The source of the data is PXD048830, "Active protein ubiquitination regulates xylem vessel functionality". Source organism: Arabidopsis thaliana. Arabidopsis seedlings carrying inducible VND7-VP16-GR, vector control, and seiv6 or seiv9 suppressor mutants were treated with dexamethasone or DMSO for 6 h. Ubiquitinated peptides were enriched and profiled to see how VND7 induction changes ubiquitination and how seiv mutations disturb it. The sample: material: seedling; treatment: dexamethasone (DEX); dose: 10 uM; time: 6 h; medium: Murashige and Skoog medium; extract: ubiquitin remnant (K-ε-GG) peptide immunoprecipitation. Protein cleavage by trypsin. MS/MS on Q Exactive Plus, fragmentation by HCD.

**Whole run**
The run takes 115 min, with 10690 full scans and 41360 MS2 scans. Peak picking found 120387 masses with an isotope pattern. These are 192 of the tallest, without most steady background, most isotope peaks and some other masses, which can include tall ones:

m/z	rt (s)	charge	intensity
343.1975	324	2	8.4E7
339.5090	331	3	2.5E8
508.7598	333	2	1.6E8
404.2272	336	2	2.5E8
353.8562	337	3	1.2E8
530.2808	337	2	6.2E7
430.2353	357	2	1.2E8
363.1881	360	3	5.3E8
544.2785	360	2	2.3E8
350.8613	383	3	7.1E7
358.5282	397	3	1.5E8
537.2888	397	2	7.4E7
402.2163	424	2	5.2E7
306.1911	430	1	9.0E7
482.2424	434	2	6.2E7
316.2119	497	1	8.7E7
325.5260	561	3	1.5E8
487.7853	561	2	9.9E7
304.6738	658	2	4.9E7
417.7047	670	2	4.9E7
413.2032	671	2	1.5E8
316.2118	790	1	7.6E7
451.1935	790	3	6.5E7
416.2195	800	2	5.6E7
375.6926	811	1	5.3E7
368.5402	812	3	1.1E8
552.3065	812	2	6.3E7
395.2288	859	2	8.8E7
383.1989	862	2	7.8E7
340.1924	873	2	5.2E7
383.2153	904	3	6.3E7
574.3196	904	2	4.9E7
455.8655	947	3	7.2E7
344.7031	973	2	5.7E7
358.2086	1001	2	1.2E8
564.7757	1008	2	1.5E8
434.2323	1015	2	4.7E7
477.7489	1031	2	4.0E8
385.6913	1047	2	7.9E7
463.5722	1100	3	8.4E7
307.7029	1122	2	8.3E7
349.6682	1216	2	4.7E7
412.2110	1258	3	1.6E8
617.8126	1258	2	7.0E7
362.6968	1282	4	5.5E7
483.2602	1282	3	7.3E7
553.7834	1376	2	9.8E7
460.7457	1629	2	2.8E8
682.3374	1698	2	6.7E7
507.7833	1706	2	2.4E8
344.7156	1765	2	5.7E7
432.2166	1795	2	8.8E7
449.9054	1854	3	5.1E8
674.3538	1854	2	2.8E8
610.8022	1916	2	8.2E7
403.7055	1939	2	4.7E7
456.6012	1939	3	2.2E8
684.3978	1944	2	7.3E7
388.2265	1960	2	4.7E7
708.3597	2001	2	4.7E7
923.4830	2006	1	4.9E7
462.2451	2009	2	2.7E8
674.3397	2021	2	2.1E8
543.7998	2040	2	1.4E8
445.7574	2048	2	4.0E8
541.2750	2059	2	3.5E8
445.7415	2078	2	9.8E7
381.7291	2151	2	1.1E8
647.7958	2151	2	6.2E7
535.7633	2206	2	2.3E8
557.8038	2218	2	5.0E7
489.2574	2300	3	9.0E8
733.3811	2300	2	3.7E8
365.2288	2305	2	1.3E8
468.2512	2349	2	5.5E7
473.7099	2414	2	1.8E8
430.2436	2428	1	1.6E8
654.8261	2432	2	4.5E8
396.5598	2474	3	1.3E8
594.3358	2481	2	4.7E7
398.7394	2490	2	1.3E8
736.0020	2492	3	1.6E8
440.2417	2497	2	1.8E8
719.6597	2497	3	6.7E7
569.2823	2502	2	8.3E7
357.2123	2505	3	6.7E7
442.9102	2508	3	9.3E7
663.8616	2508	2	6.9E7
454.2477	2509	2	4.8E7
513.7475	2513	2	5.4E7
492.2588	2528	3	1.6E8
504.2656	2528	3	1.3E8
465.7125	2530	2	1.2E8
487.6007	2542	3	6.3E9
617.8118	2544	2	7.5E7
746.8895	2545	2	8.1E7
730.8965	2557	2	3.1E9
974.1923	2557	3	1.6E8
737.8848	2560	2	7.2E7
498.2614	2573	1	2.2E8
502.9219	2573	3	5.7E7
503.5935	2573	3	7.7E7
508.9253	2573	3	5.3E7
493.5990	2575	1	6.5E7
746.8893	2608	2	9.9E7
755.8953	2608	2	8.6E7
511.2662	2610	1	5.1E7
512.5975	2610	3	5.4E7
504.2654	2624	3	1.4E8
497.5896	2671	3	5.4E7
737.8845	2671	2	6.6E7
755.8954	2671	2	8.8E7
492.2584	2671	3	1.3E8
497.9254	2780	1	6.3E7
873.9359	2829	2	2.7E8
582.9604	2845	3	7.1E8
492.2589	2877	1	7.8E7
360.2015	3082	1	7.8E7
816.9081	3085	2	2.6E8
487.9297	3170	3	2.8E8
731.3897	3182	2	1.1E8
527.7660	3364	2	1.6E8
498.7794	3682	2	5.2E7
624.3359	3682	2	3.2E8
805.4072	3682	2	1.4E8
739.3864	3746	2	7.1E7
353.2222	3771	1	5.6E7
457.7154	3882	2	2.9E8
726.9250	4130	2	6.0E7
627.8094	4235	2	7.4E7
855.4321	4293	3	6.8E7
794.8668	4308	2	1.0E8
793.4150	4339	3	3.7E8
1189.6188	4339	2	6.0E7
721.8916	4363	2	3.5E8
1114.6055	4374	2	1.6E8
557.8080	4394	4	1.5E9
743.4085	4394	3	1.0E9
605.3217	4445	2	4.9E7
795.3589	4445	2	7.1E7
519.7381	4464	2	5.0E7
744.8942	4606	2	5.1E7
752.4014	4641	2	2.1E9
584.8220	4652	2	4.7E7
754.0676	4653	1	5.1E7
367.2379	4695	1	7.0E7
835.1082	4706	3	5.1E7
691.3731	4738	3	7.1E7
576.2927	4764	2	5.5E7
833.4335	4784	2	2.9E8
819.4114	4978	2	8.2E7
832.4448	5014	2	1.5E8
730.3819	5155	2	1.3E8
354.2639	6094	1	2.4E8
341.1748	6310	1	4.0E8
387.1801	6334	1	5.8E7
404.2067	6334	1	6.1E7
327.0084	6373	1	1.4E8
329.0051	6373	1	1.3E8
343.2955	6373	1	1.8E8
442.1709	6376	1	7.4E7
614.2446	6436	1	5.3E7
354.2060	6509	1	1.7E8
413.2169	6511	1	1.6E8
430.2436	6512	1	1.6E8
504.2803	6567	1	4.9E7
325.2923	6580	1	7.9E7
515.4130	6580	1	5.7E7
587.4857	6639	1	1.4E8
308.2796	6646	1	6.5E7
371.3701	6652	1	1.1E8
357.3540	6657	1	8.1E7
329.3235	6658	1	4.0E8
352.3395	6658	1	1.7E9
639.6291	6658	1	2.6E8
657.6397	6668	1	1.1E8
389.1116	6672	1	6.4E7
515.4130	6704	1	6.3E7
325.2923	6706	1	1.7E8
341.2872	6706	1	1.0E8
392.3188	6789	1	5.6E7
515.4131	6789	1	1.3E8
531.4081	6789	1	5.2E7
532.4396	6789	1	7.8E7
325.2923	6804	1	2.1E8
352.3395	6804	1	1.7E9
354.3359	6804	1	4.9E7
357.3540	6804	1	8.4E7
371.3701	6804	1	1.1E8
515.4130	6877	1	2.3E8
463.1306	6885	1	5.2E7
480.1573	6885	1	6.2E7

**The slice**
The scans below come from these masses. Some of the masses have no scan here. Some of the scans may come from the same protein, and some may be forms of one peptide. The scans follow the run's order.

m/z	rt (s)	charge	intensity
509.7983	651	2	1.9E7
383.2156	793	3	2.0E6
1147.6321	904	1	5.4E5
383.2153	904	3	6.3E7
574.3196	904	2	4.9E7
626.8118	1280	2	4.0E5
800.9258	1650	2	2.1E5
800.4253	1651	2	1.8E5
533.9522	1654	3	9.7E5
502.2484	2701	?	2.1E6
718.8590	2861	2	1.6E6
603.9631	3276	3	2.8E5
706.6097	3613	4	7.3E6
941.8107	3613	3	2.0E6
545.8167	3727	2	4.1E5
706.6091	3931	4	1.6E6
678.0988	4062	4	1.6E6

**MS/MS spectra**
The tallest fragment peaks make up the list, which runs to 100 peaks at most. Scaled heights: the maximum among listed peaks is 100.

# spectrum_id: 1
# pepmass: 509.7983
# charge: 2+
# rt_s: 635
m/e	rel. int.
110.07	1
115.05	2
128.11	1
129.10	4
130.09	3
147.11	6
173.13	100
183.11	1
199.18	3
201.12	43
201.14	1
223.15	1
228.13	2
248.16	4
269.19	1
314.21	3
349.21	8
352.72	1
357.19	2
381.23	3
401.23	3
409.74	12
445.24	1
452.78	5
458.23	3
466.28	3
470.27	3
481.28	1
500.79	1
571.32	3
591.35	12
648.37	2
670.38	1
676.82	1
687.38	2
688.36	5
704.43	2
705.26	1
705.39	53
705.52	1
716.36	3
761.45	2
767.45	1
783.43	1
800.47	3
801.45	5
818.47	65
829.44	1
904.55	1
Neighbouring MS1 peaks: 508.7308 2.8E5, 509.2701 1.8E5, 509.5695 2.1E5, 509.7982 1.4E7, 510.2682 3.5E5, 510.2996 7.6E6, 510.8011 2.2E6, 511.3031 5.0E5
Interpretation: SLINK(+114.04)TTK (99%)
Source protein: Histone H2A variant 1 (H2AV, O23628)
Ions assigned: a2 173.13, y6 818.47, y5 705.39, b2 201.12, y6^2 409.74, y4 591.35, y3 349.21, y1 147.11, y5-NH3 688.36, y6-NH3 801.45, y1-H2O 129.10, y2 248.16, b3 314.21, y1-NH3 130.09, y7^2 466.28, y6-H2O 800.47, y6-NH3^2 401.23, int NK(+114.04)T 458.23, int INK(+114.04)T 571.32, int INK(+114.04) 470.27, int IN 228.13, int NK(+114.04) 357.19, y5-H2O 687.38, prec-H2O^2 500.79, b2-H2O 183.11, int K(+114.04)TT 445.24

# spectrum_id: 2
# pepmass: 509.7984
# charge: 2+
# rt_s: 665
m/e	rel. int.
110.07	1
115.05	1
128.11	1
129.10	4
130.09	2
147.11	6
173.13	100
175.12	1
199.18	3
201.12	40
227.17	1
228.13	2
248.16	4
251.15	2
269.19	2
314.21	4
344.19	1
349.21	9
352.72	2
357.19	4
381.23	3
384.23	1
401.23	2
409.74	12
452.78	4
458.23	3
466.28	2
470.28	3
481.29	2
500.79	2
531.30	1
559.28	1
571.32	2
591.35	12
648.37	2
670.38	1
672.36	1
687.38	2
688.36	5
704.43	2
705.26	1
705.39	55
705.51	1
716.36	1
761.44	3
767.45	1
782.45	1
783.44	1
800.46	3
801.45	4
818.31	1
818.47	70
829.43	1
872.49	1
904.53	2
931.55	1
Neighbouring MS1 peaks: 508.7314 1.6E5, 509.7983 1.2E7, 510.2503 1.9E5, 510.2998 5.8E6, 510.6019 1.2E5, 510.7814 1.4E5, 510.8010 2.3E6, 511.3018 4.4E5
Same precursor as scan 1. The peaks in common include that scan's y1, y2, y3, y4, y5, y6, y6^2 and y7^2.
Interpretation: SLINK(+114.04)TTK (99%)
Source protein: Histone H2A variant 1 (H2AV, O23628)
Ions assigned: a2 173.13, y6 818.47, y5 705.39, b2 201.12, y4 591.35, y6^2 409.74, y3 349.21, y1 147.11, y5-NH3 688.36, y2 248.16, y1-H2O 129.10, b3 314.21, y6-NH3 801.45, int NK(+114.04) 357.19, int LI-CO 199.18, y6-H2O 800.46, int NK(+114.04)T 458.23, y7^2 466.28, y1-NH3 130.09, y5-H2O 687.38, int IN 228.13, int INK(+114.04)T 571.32, prec-H2O^2 500.79, y6-NH3^2 401.23, int NK(+114.04)TT 559.28, y7 931.55, int LI 227.17, y5-H2O^2 344.19

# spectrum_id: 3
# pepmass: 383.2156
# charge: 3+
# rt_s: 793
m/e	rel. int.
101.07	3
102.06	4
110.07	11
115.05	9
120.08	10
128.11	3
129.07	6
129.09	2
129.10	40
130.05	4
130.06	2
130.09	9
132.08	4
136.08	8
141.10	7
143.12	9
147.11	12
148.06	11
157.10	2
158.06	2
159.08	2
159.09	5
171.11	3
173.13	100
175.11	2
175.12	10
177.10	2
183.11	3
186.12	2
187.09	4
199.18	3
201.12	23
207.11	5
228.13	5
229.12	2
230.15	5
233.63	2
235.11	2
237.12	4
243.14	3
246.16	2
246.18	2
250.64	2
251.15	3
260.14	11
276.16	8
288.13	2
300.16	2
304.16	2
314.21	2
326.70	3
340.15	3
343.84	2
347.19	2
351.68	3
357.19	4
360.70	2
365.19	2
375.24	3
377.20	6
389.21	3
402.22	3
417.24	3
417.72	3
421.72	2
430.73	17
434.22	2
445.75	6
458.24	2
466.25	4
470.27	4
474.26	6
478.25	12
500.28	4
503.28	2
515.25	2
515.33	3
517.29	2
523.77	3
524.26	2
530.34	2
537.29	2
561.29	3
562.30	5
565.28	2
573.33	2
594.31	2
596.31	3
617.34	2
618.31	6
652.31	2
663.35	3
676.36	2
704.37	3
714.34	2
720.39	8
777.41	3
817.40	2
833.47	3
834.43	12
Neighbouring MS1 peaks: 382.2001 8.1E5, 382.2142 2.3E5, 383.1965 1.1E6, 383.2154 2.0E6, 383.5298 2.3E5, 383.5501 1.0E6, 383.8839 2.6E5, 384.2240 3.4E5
Relative to scan 2, this peptide measures about 129.04 Da heavier. Recurring here: scan 2's b2 and b3. Shifted by that mass: that scan's y1 to 276.16 (y2 here), y2 to 377.20 (y3 here), y3 to 478.25 (y4 here), y4 to 720.39 (y5 here), y5 to 834.43 (y6 here).
Interpretation: SLINK(+114.04)TTKE (99%)
Source protein: Histone H2A variant 1 (H2AV, O23628)
Ions assigned: a2 173.13, b2 201.12, y6 834.43, y4 478.25, y1 148.06, y5 720.39, y2 276.16, y7^2 474.26, y3 377.20, y1-H2O 130.05, E immonium 102.06, int INK(+114.04) 470.27, b2-H2O 183.11, y6^2 417.72, b5-H2O^2 326.70, int NK(+114.04)T 458.24, y6-NH3 817.40, y5^2 360.70, int K(+114.04)TTK 573.33, b3 314.21

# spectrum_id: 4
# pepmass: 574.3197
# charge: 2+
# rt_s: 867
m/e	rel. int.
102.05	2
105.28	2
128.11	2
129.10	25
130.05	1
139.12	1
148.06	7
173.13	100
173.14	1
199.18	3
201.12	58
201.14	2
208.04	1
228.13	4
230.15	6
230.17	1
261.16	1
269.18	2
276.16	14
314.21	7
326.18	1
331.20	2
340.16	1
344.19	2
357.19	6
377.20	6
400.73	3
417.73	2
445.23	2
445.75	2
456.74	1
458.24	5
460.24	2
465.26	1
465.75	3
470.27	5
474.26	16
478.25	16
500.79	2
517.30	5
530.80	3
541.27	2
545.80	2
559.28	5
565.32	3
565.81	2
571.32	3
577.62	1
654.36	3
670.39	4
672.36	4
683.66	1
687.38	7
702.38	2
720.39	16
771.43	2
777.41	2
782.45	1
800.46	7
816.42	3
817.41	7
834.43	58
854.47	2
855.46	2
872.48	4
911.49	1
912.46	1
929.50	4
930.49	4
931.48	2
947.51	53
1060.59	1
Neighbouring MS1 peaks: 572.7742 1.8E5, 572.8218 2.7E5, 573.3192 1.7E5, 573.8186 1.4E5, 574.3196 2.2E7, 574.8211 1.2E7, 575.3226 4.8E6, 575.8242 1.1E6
The same neutral mass as scan 3, at another charge. Recurring here: scan 3's b3, y1, y2, y3, y4, y5, y6 and y7^2.
Interpretation: SLINK(+114.04)TTKE (99%)
Source protein: Histone H2A variant 1 (H2AV, O23628)
Ions assigned: a2 173.13, b2 201.12, y6 834.43, y7 947.51, y7^2 474.26, y4 478.25, y5 720.39, y2 276.16, y1 148.06, b3 314.21, y6-NH3 817.41, int NK(+114.04) 357.19, y3 377.20, int TK 230.15, int INK(+114.04) 470.27, int NK(+114.04)T 458.24, int NK(+114.04)TT 559.28, b5 670.39, b7 872.48, y7-H2O 929.50, y7-NH3 930.49, int IN 228.13, int INK(+114.04)T 571.32, y7-NH3^2 465.75, prec-H2O^2 565.32, y8^2 530.80, y6-H2O 816.42, int K(+114.04)T 344.19, b6 771.43, b8^2 500.79, b7-H2O 854.47, E immonium 102.05, int TTK 331.20, prec-NH3^2 565.81, b7-NH3 855.46, y4-H2O 460.24, y5-H2O 702.38, y1-H2O 130.05, y7-H2O^2 465.26, int K(+114.04)T-H2O 326.18

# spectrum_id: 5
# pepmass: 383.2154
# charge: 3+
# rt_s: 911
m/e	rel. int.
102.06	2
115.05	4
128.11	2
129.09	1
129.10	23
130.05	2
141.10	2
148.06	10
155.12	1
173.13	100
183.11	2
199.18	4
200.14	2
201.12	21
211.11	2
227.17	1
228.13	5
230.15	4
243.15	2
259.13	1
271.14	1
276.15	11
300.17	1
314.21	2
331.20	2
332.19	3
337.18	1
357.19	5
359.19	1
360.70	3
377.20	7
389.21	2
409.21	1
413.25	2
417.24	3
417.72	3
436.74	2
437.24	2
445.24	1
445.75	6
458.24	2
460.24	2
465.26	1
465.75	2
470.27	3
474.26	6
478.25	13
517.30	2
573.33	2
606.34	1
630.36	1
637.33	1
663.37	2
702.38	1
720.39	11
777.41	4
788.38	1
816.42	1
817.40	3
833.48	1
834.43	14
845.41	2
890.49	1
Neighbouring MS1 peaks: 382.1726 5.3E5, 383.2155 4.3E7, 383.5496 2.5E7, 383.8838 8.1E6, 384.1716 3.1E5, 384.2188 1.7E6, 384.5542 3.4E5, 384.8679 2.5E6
Same neutral mass as scan 4, in a different charge state. The peaks in common include that scan's b3, y1, y2, y3, y4, y5, y6 and y7^2.
Interpretation: SLINK(+114.04)TTKE (99%)
Source protein: Histone H2A variant 1 (H2AV, O23628)
Ions assigned: a2 173.13, b2 201.12, y6 834.43, y4 478.25, y2 276.15, y5 720.39, y1 148.06, y3 377.20, y7^2 474.26, int NK(+114.04) 357.19, int IN 228.13, int LI-CO 199.18, int TK 230.15, y6-NH3 817.40, y5^2 360.70, y6^2 417.72, int INK(+114.04) 470.27, int NK(+114.04)T 458.24, E immonium 102.06, b2-H2O 183.11, b7^2 436.74, y4-H2O 460.24, int K(+114.04)TTK 573.33, y1-H2O 130.05, y7-NH3^2 465.75, int TTK 331.20, int IN-CO 200.14, b3 314.21, y5-H2O 702.38, int K(+114.04)TT 445.24, y2-NH3 259.13, y6-H2O 816.42, int LI 227.17, y3-H2O 359.19, y7-H2O^2 465.26

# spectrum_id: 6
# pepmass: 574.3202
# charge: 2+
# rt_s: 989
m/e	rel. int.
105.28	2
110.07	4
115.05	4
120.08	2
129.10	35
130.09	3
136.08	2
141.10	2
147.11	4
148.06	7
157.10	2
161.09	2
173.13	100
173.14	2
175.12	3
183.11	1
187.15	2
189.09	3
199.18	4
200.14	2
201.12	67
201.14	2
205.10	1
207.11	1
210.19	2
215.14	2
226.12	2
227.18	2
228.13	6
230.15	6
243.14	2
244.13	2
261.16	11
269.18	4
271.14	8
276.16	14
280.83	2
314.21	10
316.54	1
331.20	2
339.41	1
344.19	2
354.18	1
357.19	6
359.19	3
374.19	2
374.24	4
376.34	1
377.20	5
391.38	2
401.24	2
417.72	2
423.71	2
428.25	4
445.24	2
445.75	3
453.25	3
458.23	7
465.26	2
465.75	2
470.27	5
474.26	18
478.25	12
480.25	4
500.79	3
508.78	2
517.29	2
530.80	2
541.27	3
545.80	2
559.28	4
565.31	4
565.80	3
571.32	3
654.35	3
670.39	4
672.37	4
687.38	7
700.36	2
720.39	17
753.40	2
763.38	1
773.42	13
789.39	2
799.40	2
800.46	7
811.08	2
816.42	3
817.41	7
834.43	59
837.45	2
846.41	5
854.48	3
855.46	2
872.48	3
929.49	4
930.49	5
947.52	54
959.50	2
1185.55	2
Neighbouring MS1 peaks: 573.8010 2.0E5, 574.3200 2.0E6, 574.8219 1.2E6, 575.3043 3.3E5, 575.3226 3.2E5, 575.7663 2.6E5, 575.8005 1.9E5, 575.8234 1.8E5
Same neutral mass as scan 3, at another charge, but 3 min later. Recurring here: scan 3's y1, y2, y3, y4, y5, y6, y6^2 and y7^2.
Interpretation: SLINK(+114.04)TTKE (99%)
Source protein: Histone H2A variant 1 (H2AV, O23628)
Ions assigned: a2 173.13, b2 201.12, y6 834.43, y7 947.52, y7^2 474.26, y5 720.39, y2 276.16, y4 478.25, b3 314.21, y6-NH3 817.41, int NK(+114.04)T 458.23, y1 148.06, int NK(+114.04) 357.19, int TK 230.15, int IN 228.13, int INK(+114.04) 470.27, y3 377.20, y7-NH3 930.49, b5 670.39, int NK(+114.04)TT 559.28, b4 428.25, int LI-CO 199.18, y6-H2O 816.42, b7 872.48, int INK(+114.04)T 571.32, prec-NH3^2 565.80, b7-H2O 854.48, y3-H2O 359.19, int IN-CO 200.14, b7-NH3 855.46, y6^2 417.72, y7-NH3^2 465.75, int TTK 331.20, y8^2 530.80, int K(+114.04)T 344.19, int K(+114.04)TT 445.24, int LI 227.18, y7-H2O^2 465.26, b2-H2O 183.11

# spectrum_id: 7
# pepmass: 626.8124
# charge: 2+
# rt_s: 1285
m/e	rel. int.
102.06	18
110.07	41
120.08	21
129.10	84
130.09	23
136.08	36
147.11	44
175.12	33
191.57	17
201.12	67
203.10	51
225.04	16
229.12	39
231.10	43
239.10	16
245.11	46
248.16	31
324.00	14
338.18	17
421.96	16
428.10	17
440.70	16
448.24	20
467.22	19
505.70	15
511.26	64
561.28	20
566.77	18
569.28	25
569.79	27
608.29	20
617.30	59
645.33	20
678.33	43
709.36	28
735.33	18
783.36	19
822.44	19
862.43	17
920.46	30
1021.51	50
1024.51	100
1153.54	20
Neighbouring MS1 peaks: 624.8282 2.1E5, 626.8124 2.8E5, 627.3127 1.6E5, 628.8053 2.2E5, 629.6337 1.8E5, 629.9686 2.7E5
Interpretation: VESDIK(+114.04)EYR (99%)
Source protein: At1g18720/F6A14_17 (At1g18720, Q9M9U3)
Ions assigned: y7 1024.51, a2 201.12, b2 229.12, Y immonium 136.08, y1 175.12, y6-NH3 920.46, y4 709.36, y8 1153.54, y3 467.22, y5 822.44, E immonium 102.06, y2 338.18

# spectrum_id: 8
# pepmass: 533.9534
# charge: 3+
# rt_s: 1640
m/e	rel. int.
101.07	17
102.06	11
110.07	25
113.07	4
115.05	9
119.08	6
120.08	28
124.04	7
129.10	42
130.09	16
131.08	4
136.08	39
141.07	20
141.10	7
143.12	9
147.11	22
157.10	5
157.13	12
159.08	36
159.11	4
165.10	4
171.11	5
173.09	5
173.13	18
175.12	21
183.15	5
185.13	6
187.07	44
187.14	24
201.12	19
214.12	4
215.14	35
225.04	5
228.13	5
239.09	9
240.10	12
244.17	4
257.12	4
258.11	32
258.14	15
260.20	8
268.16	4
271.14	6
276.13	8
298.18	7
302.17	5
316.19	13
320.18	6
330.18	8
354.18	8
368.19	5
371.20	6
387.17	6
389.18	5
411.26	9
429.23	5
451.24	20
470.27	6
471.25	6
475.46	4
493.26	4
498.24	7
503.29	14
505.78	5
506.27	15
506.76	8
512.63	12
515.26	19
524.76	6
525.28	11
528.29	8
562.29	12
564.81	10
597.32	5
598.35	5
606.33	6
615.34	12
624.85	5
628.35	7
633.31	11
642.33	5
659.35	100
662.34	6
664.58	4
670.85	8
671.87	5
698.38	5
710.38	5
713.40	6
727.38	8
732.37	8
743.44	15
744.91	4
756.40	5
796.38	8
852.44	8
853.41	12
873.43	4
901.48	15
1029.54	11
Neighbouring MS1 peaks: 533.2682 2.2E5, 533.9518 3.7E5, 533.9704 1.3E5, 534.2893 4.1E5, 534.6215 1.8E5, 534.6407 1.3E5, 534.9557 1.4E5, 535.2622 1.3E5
Interpretation: GEALTVQK(+114.04)PGTQTR (99%)
Source protein: UDP-glucuronic acid decarboxylase 3 (UXS3, Q9FIE8) (or a close relative)
Ions assigned: y6 659.35, b2 187.07, a2 159.08, b3 258.11, y1 175.12, y7^2 451.24, Q immonium 101.07, y7 901.48, y8-H2O^2 506.27, y10^2 615.34, b3-H2O 240.10, y5 562.29, int QK(+114.04)PG 525.28, E immonium 102.06, y8 1029.54, y9^2 564.81, y8-NH3^2 506.76, y6^2 330.18, y10-H2O^2 606.33, int VQK(+114.04) 470.27, b8^2 471.25, y11^2 671.87, y12-H2O^2 698.38

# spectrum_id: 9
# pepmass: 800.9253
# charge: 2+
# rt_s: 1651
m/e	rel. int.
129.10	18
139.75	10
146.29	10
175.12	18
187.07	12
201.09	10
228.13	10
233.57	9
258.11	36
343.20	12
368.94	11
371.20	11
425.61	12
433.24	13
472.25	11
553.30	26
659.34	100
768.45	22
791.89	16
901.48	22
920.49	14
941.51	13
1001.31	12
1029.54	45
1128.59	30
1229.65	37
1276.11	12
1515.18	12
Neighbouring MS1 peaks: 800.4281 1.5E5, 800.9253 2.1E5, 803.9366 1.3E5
Interpretation: GEALTVQK(+114.04)PGTQTR at M+1 (99%)
Source protein: UDP-glucuronic acid decarboxylase 3 (UXS3, Q9FIE8) (or a close relative)
Ions assigned: y6 659.34, y8 1029.54, y10 1229.65, b3 258.11, y9 1128.59, b6-H2O 553.30, y7 901.48, y1 175.12, b8 941.51, b2 187.07, a4 343.20, b4 371.20, b5 472.25, int EA 201.09

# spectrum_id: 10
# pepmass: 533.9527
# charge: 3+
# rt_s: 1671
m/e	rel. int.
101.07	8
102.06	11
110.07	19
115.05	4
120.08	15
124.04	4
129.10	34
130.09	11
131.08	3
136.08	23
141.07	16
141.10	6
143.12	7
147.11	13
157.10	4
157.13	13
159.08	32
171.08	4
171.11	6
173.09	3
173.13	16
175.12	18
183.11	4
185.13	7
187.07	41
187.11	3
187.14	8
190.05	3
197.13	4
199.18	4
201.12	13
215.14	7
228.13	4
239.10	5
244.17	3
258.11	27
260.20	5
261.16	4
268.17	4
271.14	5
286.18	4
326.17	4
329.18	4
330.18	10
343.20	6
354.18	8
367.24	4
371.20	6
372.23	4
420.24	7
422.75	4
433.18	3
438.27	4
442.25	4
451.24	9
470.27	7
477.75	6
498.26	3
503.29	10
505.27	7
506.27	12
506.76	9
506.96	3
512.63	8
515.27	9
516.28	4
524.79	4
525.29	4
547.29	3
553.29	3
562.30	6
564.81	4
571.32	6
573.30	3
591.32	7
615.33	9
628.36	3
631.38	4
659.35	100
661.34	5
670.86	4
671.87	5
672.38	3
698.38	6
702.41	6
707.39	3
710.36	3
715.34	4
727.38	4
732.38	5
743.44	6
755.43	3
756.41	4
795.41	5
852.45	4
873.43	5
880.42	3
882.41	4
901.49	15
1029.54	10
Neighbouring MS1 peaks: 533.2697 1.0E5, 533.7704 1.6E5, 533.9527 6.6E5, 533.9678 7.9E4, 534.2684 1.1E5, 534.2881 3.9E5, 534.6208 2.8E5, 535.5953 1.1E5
Same precursor as scan 8. The peaks in common include scan 8's y6, y6^2, y7, y7^2, y8, y9^2, y10^2 and y11^2.
Interpretation: GEALTVQK(+114.04)PGTQTR (99%)
Source protein: UDP-glucuronic acid decarboxylase 3 (UXS3, Q9FIE8) (or a close relative)
Ions assigned: y6 659.35, b2 187.07, a2 159.08, b3 258.11, y1 175.12, int TV-CO 173.13, y7 901.49, int TV 201.12, int AL-CO 157.13, y8-H2O^2 506.27, E immonium 102.06, y8 1029.54, y6^2 330.18, y10^2 615.33, y7^2 451.24, y8^2 515.27, y8-NH3^2 506.76, Q immonium 101.07, int LT-CO 187.14, int AL 185.13, y4 505.27, int LT 215.14, int VQK(+114.04) 470.27, y5 562.30, y12-H2O^2 698.38, b6 571.32, int QK(+114.04) 371.20, y11^2 671.87, int VQ 228.13, int TVQ 329.18, y9^2 564.81, int ALT 286.18, int TV-H2O 183.11, int LT-H2O 197.13, y7-H2O^2 442.25, int ALT-H2O 268.17, int K(+114.04)PGT 498.26, b6-H2O 553.29, y12^2 707.39

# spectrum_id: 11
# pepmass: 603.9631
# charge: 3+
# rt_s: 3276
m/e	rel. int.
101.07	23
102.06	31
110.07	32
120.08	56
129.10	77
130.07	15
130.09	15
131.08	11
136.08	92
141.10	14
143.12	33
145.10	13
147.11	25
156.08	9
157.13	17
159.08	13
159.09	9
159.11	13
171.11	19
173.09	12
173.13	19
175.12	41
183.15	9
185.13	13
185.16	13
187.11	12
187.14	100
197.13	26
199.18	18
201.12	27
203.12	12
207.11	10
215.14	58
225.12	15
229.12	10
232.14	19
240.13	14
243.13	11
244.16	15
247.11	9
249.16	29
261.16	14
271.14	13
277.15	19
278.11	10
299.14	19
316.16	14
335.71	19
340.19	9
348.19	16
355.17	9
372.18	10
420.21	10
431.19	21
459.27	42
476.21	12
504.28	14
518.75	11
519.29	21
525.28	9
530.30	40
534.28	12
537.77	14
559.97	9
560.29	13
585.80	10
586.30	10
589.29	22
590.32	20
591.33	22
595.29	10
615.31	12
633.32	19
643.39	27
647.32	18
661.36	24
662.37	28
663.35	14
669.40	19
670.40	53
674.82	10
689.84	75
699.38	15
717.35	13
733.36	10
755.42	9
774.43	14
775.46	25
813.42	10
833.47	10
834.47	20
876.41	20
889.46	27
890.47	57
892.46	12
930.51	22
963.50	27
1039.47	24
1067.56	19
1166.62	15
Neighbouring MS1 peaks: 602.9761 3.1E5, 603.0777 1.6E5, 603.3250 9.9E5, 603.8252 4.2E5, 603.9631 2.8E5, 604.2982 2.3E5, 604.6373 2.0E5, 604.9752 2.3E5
Interpretation: ASVSSPK(+114.04)YGWEDITR (90%)
Source protein: E3 ubiquitin-protein ligase KEG (KEG, Q9FY48)
Ions assigned: Y immonium 136.08, y10^2 689.84, y1 175.12, E immonium 102.06, y8 1039.47, b10^2 589.29, y7 876.41, y5 633.32, y4 504.28, b3-H2O 240.13, b2 159.08, y5-H2O 615.31, a2 131.08, y11^2 733.36, W immonium 159.09

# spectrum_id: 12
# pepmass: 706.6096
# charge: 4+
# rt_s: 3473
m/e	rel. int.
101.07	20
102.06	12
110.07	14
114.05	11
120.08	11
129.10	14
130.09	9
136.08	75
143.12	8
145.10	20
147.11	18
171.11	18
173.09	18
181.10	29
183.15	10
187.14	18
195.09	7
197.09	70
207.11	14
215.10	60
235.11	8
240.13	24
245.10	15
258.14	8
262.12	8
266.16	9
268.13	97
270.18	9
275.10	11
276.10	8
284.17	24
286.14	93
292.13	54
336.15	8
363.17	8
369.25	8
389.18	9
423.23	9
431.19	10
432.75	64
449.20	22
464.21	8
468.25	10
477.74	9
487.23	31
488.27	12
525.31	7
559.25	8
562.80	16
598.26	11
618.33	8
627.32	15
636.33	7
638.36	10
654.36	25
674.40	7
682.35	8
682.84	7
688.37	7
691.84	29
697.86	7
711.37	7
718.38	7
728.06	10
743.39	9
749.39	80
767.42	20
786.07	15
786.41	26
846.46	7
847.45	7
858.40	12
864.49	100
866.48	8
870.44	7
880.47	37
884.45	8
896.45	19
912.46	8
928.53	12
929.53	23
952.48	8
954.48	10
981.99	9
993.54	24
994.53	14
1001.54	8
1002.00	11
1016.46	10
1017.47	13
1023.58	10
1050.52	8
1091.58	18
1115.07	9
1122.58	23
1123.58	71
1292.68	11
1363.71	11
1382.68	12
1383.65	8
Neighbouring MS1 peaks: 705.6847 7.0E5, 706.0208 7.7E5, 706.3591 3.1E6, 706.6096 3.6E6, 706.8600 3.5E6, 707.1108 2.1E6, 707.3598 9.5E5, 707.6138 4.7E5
Interpretation: (+42.01)-MATAYQPMKPGK(+114.04)AGLEEPLEQIHK (95%)
Source protein: Small ribosomal subunit protein uS10z/uS10x (RPS20A, P49200)
Ions assigned: y7 864.49, Y immonium 136.08, y7^2 432.75, y15^2 880.47, y5 654.36, y8 993.54, y2 284.17, y9 1122.58, Q immonium 101.07, y1 147.11, b2 245.10, H immonium 110.07, y1-H2O 129.10, y8-H2O^2 488.27, E immonium 102.06, y12 1363.71, y11 1292.68, int PGK(+114.04)AGL 638.36, int PGK(+114.04)A 468.25, y1-NH3 130.09, int YQP 389.18, y2-H2O 266.16, y10^2 618.33, int AYQ 363.17, int TAY 336.15, int TAYQ 464.21, y4 525.31

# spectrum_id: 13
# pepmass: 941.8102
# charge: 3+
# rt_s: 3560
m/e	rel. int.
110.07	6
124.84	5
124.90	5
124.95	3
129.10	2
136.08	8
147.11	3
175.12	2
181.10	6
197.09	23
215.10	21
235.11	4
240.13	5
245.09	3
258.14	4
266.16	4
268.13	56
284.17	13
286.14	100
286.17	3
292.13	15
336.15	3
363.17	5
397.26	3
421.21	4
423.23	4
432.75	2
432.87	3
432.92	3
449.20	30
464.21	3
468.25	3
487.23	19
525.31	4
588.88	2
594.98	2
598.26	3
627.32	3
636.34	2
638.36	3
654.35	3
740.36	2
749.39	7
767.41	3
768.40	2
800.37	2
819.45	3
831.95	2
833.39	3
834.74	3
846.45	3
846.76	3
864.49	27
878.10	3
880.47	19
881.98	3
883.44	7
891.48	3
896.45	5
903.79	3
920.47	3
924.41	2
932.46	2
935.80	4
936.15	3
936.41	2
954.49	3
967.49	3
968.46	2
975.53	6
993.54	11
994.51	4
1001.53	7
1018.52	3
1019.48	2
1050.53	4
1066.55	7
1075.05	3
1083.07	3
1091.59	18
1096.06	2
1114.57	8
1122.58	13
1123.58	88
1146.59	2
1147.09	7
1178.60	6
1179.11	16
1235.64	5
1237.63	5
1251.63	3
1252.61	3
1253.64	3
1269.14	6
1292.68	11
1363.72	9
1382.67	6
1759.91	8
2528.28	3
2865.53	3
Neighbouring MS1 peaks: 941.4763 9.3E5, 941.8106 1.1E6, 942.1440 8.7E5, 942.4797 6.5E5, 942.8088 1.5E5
The same neutral mass as scan 12, at another charge. Shared peaks include that scan's y5, y7, y7^2, y8, y9, y11, y12 and y15^2.
Interpretation: (+42.01)-MATAYQPMKPGK(+114.04)AGLEEPLEQIHK (99%)
Source protein: Small ribosomal subunit protein uS10z/uS10x (RPS20A, P49200)
Ions assigned: y7 864.49, y15^2 880.47, y9 1122.58, y2 284.17, y8 993.54, y11 1292.68, y12 1363.72, y15 1759.91, Y immonium 136.08, y17-NH3^2 1001.53, y8-H2O 975.53, H immonium 110.07, int AYQ 363.17, y2-H2O 266.16, prec-H2O^3 935.80, y4 525.31, int PGK(+114.04)AGL 638.36, prec-NH3^3 936.15, int TAY 336.15, y3 397.26, y1 147.11, b2 245.09, y5 654.35, y7^2 432.75, y5-H2O 636.34, y14^2 831.95, b8 936.41, y1-H2O 129.10

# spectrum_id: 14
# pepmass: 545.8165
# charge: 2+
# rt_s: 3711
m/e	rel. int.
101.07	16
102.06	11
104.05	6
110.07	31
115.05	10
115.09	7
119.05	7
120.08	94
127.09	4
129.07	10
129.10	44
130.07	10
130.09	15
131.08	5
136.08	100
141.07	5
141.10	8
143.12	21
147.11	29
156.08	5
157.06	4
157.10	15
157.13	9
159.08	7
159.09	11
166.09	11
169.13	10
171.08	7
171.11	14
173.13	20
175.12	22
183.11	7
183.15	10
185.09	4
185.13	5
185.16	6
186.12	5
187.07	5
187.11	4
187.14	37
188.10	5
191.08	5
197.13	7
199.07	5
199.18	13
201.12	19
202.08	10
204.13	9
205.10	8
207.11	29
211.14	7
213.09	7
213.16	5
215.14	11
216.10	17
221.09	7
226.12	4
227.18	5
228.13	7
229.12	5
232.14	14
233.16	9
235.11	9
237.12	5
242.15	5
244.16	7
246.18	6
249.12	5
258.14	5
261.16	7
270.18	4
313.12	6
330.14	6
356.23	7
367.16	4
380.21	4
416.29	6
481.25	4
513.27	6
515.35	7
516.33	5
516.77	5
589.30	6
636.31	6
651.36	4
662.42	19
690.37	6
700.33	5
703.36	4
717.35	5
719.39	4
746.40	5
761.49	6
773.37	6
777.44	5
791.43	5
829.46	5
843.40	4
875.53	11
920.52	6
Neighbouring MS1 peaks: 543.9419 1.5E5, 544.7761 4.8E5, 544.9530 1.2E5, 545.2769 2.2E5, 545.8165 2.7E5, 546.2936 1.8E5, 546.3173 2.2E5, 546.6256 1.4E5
Interpretation: TNNVFVGLVK (99%)
Source protein: Protein disulfide isomerase-like 1-6 (PDIL1-6, Q66GQ3)
Ions assigned: F immonium 120.08, y1-H2O 129.10, y1 147.11, y6 662.42, b2 216.10, y1-NH3 130.09, y8 875.53, y5 515.35, y7 761.49, b3 330.14, y4 416.29, y2 246.18, b2-NH3 199.07, a2 188.10, int VGL 270.18

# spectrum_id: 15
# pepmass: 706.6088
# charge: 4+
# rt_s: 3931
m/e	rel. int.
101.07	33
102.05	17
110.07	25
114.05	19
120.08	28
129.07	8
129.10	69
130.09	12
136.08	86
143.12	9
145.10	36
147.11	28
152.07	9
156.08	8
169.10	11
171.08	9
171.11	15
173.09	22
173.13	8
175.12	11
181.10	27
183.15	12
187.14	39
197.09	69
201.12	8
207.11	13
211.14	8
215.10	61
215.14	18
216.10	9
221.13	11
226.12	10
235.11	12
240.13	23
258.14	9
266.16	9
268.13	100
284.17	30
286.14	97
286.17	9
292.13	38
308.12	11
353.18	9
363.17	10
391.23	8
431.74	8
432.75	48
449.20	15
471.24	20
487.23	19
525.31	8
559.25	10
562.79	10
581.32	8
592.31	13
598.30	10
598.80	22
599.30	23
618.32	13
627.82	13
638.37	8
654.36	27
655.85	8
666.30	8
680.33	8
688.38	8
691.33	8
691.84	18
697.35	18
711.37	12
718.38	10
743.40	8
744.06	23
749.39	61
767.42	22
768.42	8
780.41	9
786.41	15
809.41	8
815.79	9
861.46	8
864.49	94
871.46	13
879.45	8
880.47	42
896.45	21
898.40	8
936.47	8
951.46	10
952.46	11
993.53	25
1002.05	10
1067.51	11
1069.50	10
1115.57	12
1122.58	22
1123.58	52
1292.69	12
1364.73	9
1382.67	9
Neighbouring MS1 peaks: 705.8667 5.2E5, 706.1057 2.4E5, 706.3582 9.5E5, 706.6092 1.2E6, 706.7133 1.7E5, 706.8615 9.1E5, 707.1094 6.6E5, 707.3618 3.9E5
The same neutral mass as scan 13, in a different charge state, but 6 min later. Recurring here: that scan's y4, y5, y7, y7^2, y8, y9, y11 and y15^2.
Interpretation: (+42.01)-MATAYQPMKPGK(+114.04)AGLEEPLEQIHK (85%)
Source protein: Small ribosomal subunit protein uS10z/uS10x (RPS20A, P49200)
Ions assigned: y7 864.49, Y immonium 136.08, y1-H2O 129.10, y7^2 432.75, y15^2 880.47, Q immonium 101.07, y2 284.17, y1 147.11, y5 654.36, H immonium 110.07, y8 993.53, y9 1122.58, E immonium 102.05, y15-H2O^2 871.46, y1-NH3 130.09, y11 1292.69, int AYQ 363.17, y2-H2O 266.16, y4 525.31, int PLEQI 581.32

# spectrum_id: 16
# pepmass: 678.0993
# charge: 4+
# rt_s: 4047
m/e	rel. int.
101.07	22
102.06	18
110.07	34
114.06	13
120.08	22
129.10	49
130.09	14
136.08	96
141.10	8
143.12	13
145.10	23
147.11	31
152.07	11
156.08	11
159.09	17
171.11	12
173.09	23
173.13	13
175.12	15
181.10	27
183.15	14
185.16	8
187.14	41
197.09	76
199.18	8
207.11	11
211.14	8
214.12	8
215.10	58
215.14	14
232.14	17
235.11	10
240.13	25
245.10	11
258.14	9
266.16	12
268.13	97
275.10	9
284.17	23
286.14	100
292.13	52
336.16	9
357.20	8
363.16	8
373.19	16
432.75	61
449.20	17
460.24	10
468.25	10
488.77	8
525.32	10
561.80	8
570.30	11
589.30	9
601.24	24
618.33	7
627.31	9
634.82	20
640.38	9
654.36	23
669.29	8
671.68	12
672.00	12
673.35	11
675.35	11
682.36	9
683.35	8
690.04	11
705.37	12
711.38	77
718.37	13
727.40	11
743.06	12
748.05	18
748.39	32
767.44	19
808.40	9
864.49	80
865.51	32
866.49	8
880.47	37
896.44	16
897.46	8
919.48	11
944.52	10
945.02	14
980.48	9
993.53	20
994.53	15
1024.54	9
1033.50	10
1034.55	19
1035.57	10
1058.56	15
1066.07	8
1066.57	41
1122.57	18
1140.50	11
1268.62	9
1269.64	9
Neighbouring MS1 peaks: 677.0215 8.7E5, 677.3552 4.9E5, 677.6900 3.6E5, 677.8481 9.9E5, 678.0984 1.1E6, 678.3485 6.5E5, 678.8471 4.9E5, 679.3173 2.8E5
Compared with scan 15, the neutral mass is about 114.04 Da lighter. Recurring here: scan 15's y1, y2, y4, y5, y7, y7^2, y8 and y9.
Interpretation: (+42.01)-MATAYQPMKPGKAGLEEPLEQIHK (90%)
Source protein: Small ribosomal subunit protein uS10z/uS10x (RPS20A, P49200)
Ions assigned: Y immonium 136.08, y7 864.49, y7^2 432.75, y1-H2O 129.10, H immonium 110.07, y1 147.11, y2 284.17, y5 654.36, Q immonium 101.07, y8 993.53, y6 767.44, E immonium 102.06, y9 1122.57, y1-NH3 130.09, y2-H2O 266.16, y12-H2O^2 673.35, b2 245.10, int PLEQ 468.25, y4 525.32, y12^2 682.36, int TAY 336.16, int PMK 357.20, y9^2 561.80, y8-NH3^2 488.77, int AYQ 363.16, y10^2 618.33

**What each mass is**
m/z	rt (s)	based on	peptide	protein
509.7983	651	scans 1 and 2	SLINK(+114.04)TTK	H2AV
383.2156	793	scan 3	SLINK(+114.04)TTKE	H2AV
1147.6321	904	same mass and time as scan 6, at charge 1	SLINK(+114.04)TTKE	H2AV
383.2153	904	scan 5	SLINK(+114.04)TTKE	H2AV
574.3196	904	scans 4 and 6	SLINK(+114.04)TTKE	H2AV
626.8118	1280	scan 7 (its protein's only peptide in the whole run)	VESDIK(+114.04)EYR	At1g18720/F6A14_17 (Q9M9U3) (rests on one peptide)
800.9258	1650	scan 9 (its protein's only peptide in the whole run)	GEALTVQK(+114.04)PGTQTR at M+1	UXS3 (or a close relative) (rests on one peptide)
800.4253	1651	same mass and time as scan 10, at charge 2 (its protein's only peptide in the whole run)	GEALTVQK(+114.04)PGTQTR	UXS3 (or a close relative) (rests on one peptide)
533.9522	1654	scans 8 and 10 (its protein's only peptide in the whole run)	GEALTVQK(+114.04)PGTQTR	UXS3 (or a close relative) (rests on one peptide)
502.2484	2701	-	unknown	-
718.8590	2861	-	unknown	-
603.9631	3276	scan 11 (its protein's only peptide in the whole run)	ASVSSPK(+114.04)YGWEDITR	KEG (rests on one peptide)
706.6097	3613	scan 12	(+42.01)-MATAYQPMKPGK(+114.04)AGLEEPLEQIHK	RPS20A
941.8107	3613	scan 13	(+42.01)-MATAYQPMKPGK(+114.04)AGLEEPLEQIHK	RPS20A
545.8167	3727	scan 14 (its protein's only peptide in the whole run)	TNNVFVGLVK	PDIL1-6 (rests on one peptide)
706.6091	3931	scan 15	(+42.01)-MATAYQPMKPGK(+114.04)AGLEEPLEQIHK	RPS20A
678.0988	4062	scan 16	(+42.01)-MATAYQPMKPGKAGLEEPLEQIHK	RPS20A

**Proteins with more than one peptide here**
- Scans 1, 2, 3, 4, 5 and 6: 2 peptides of Histone H2A variant 1 (H2AV, O23628). These scans cover residues 128-136 of its 136 residues.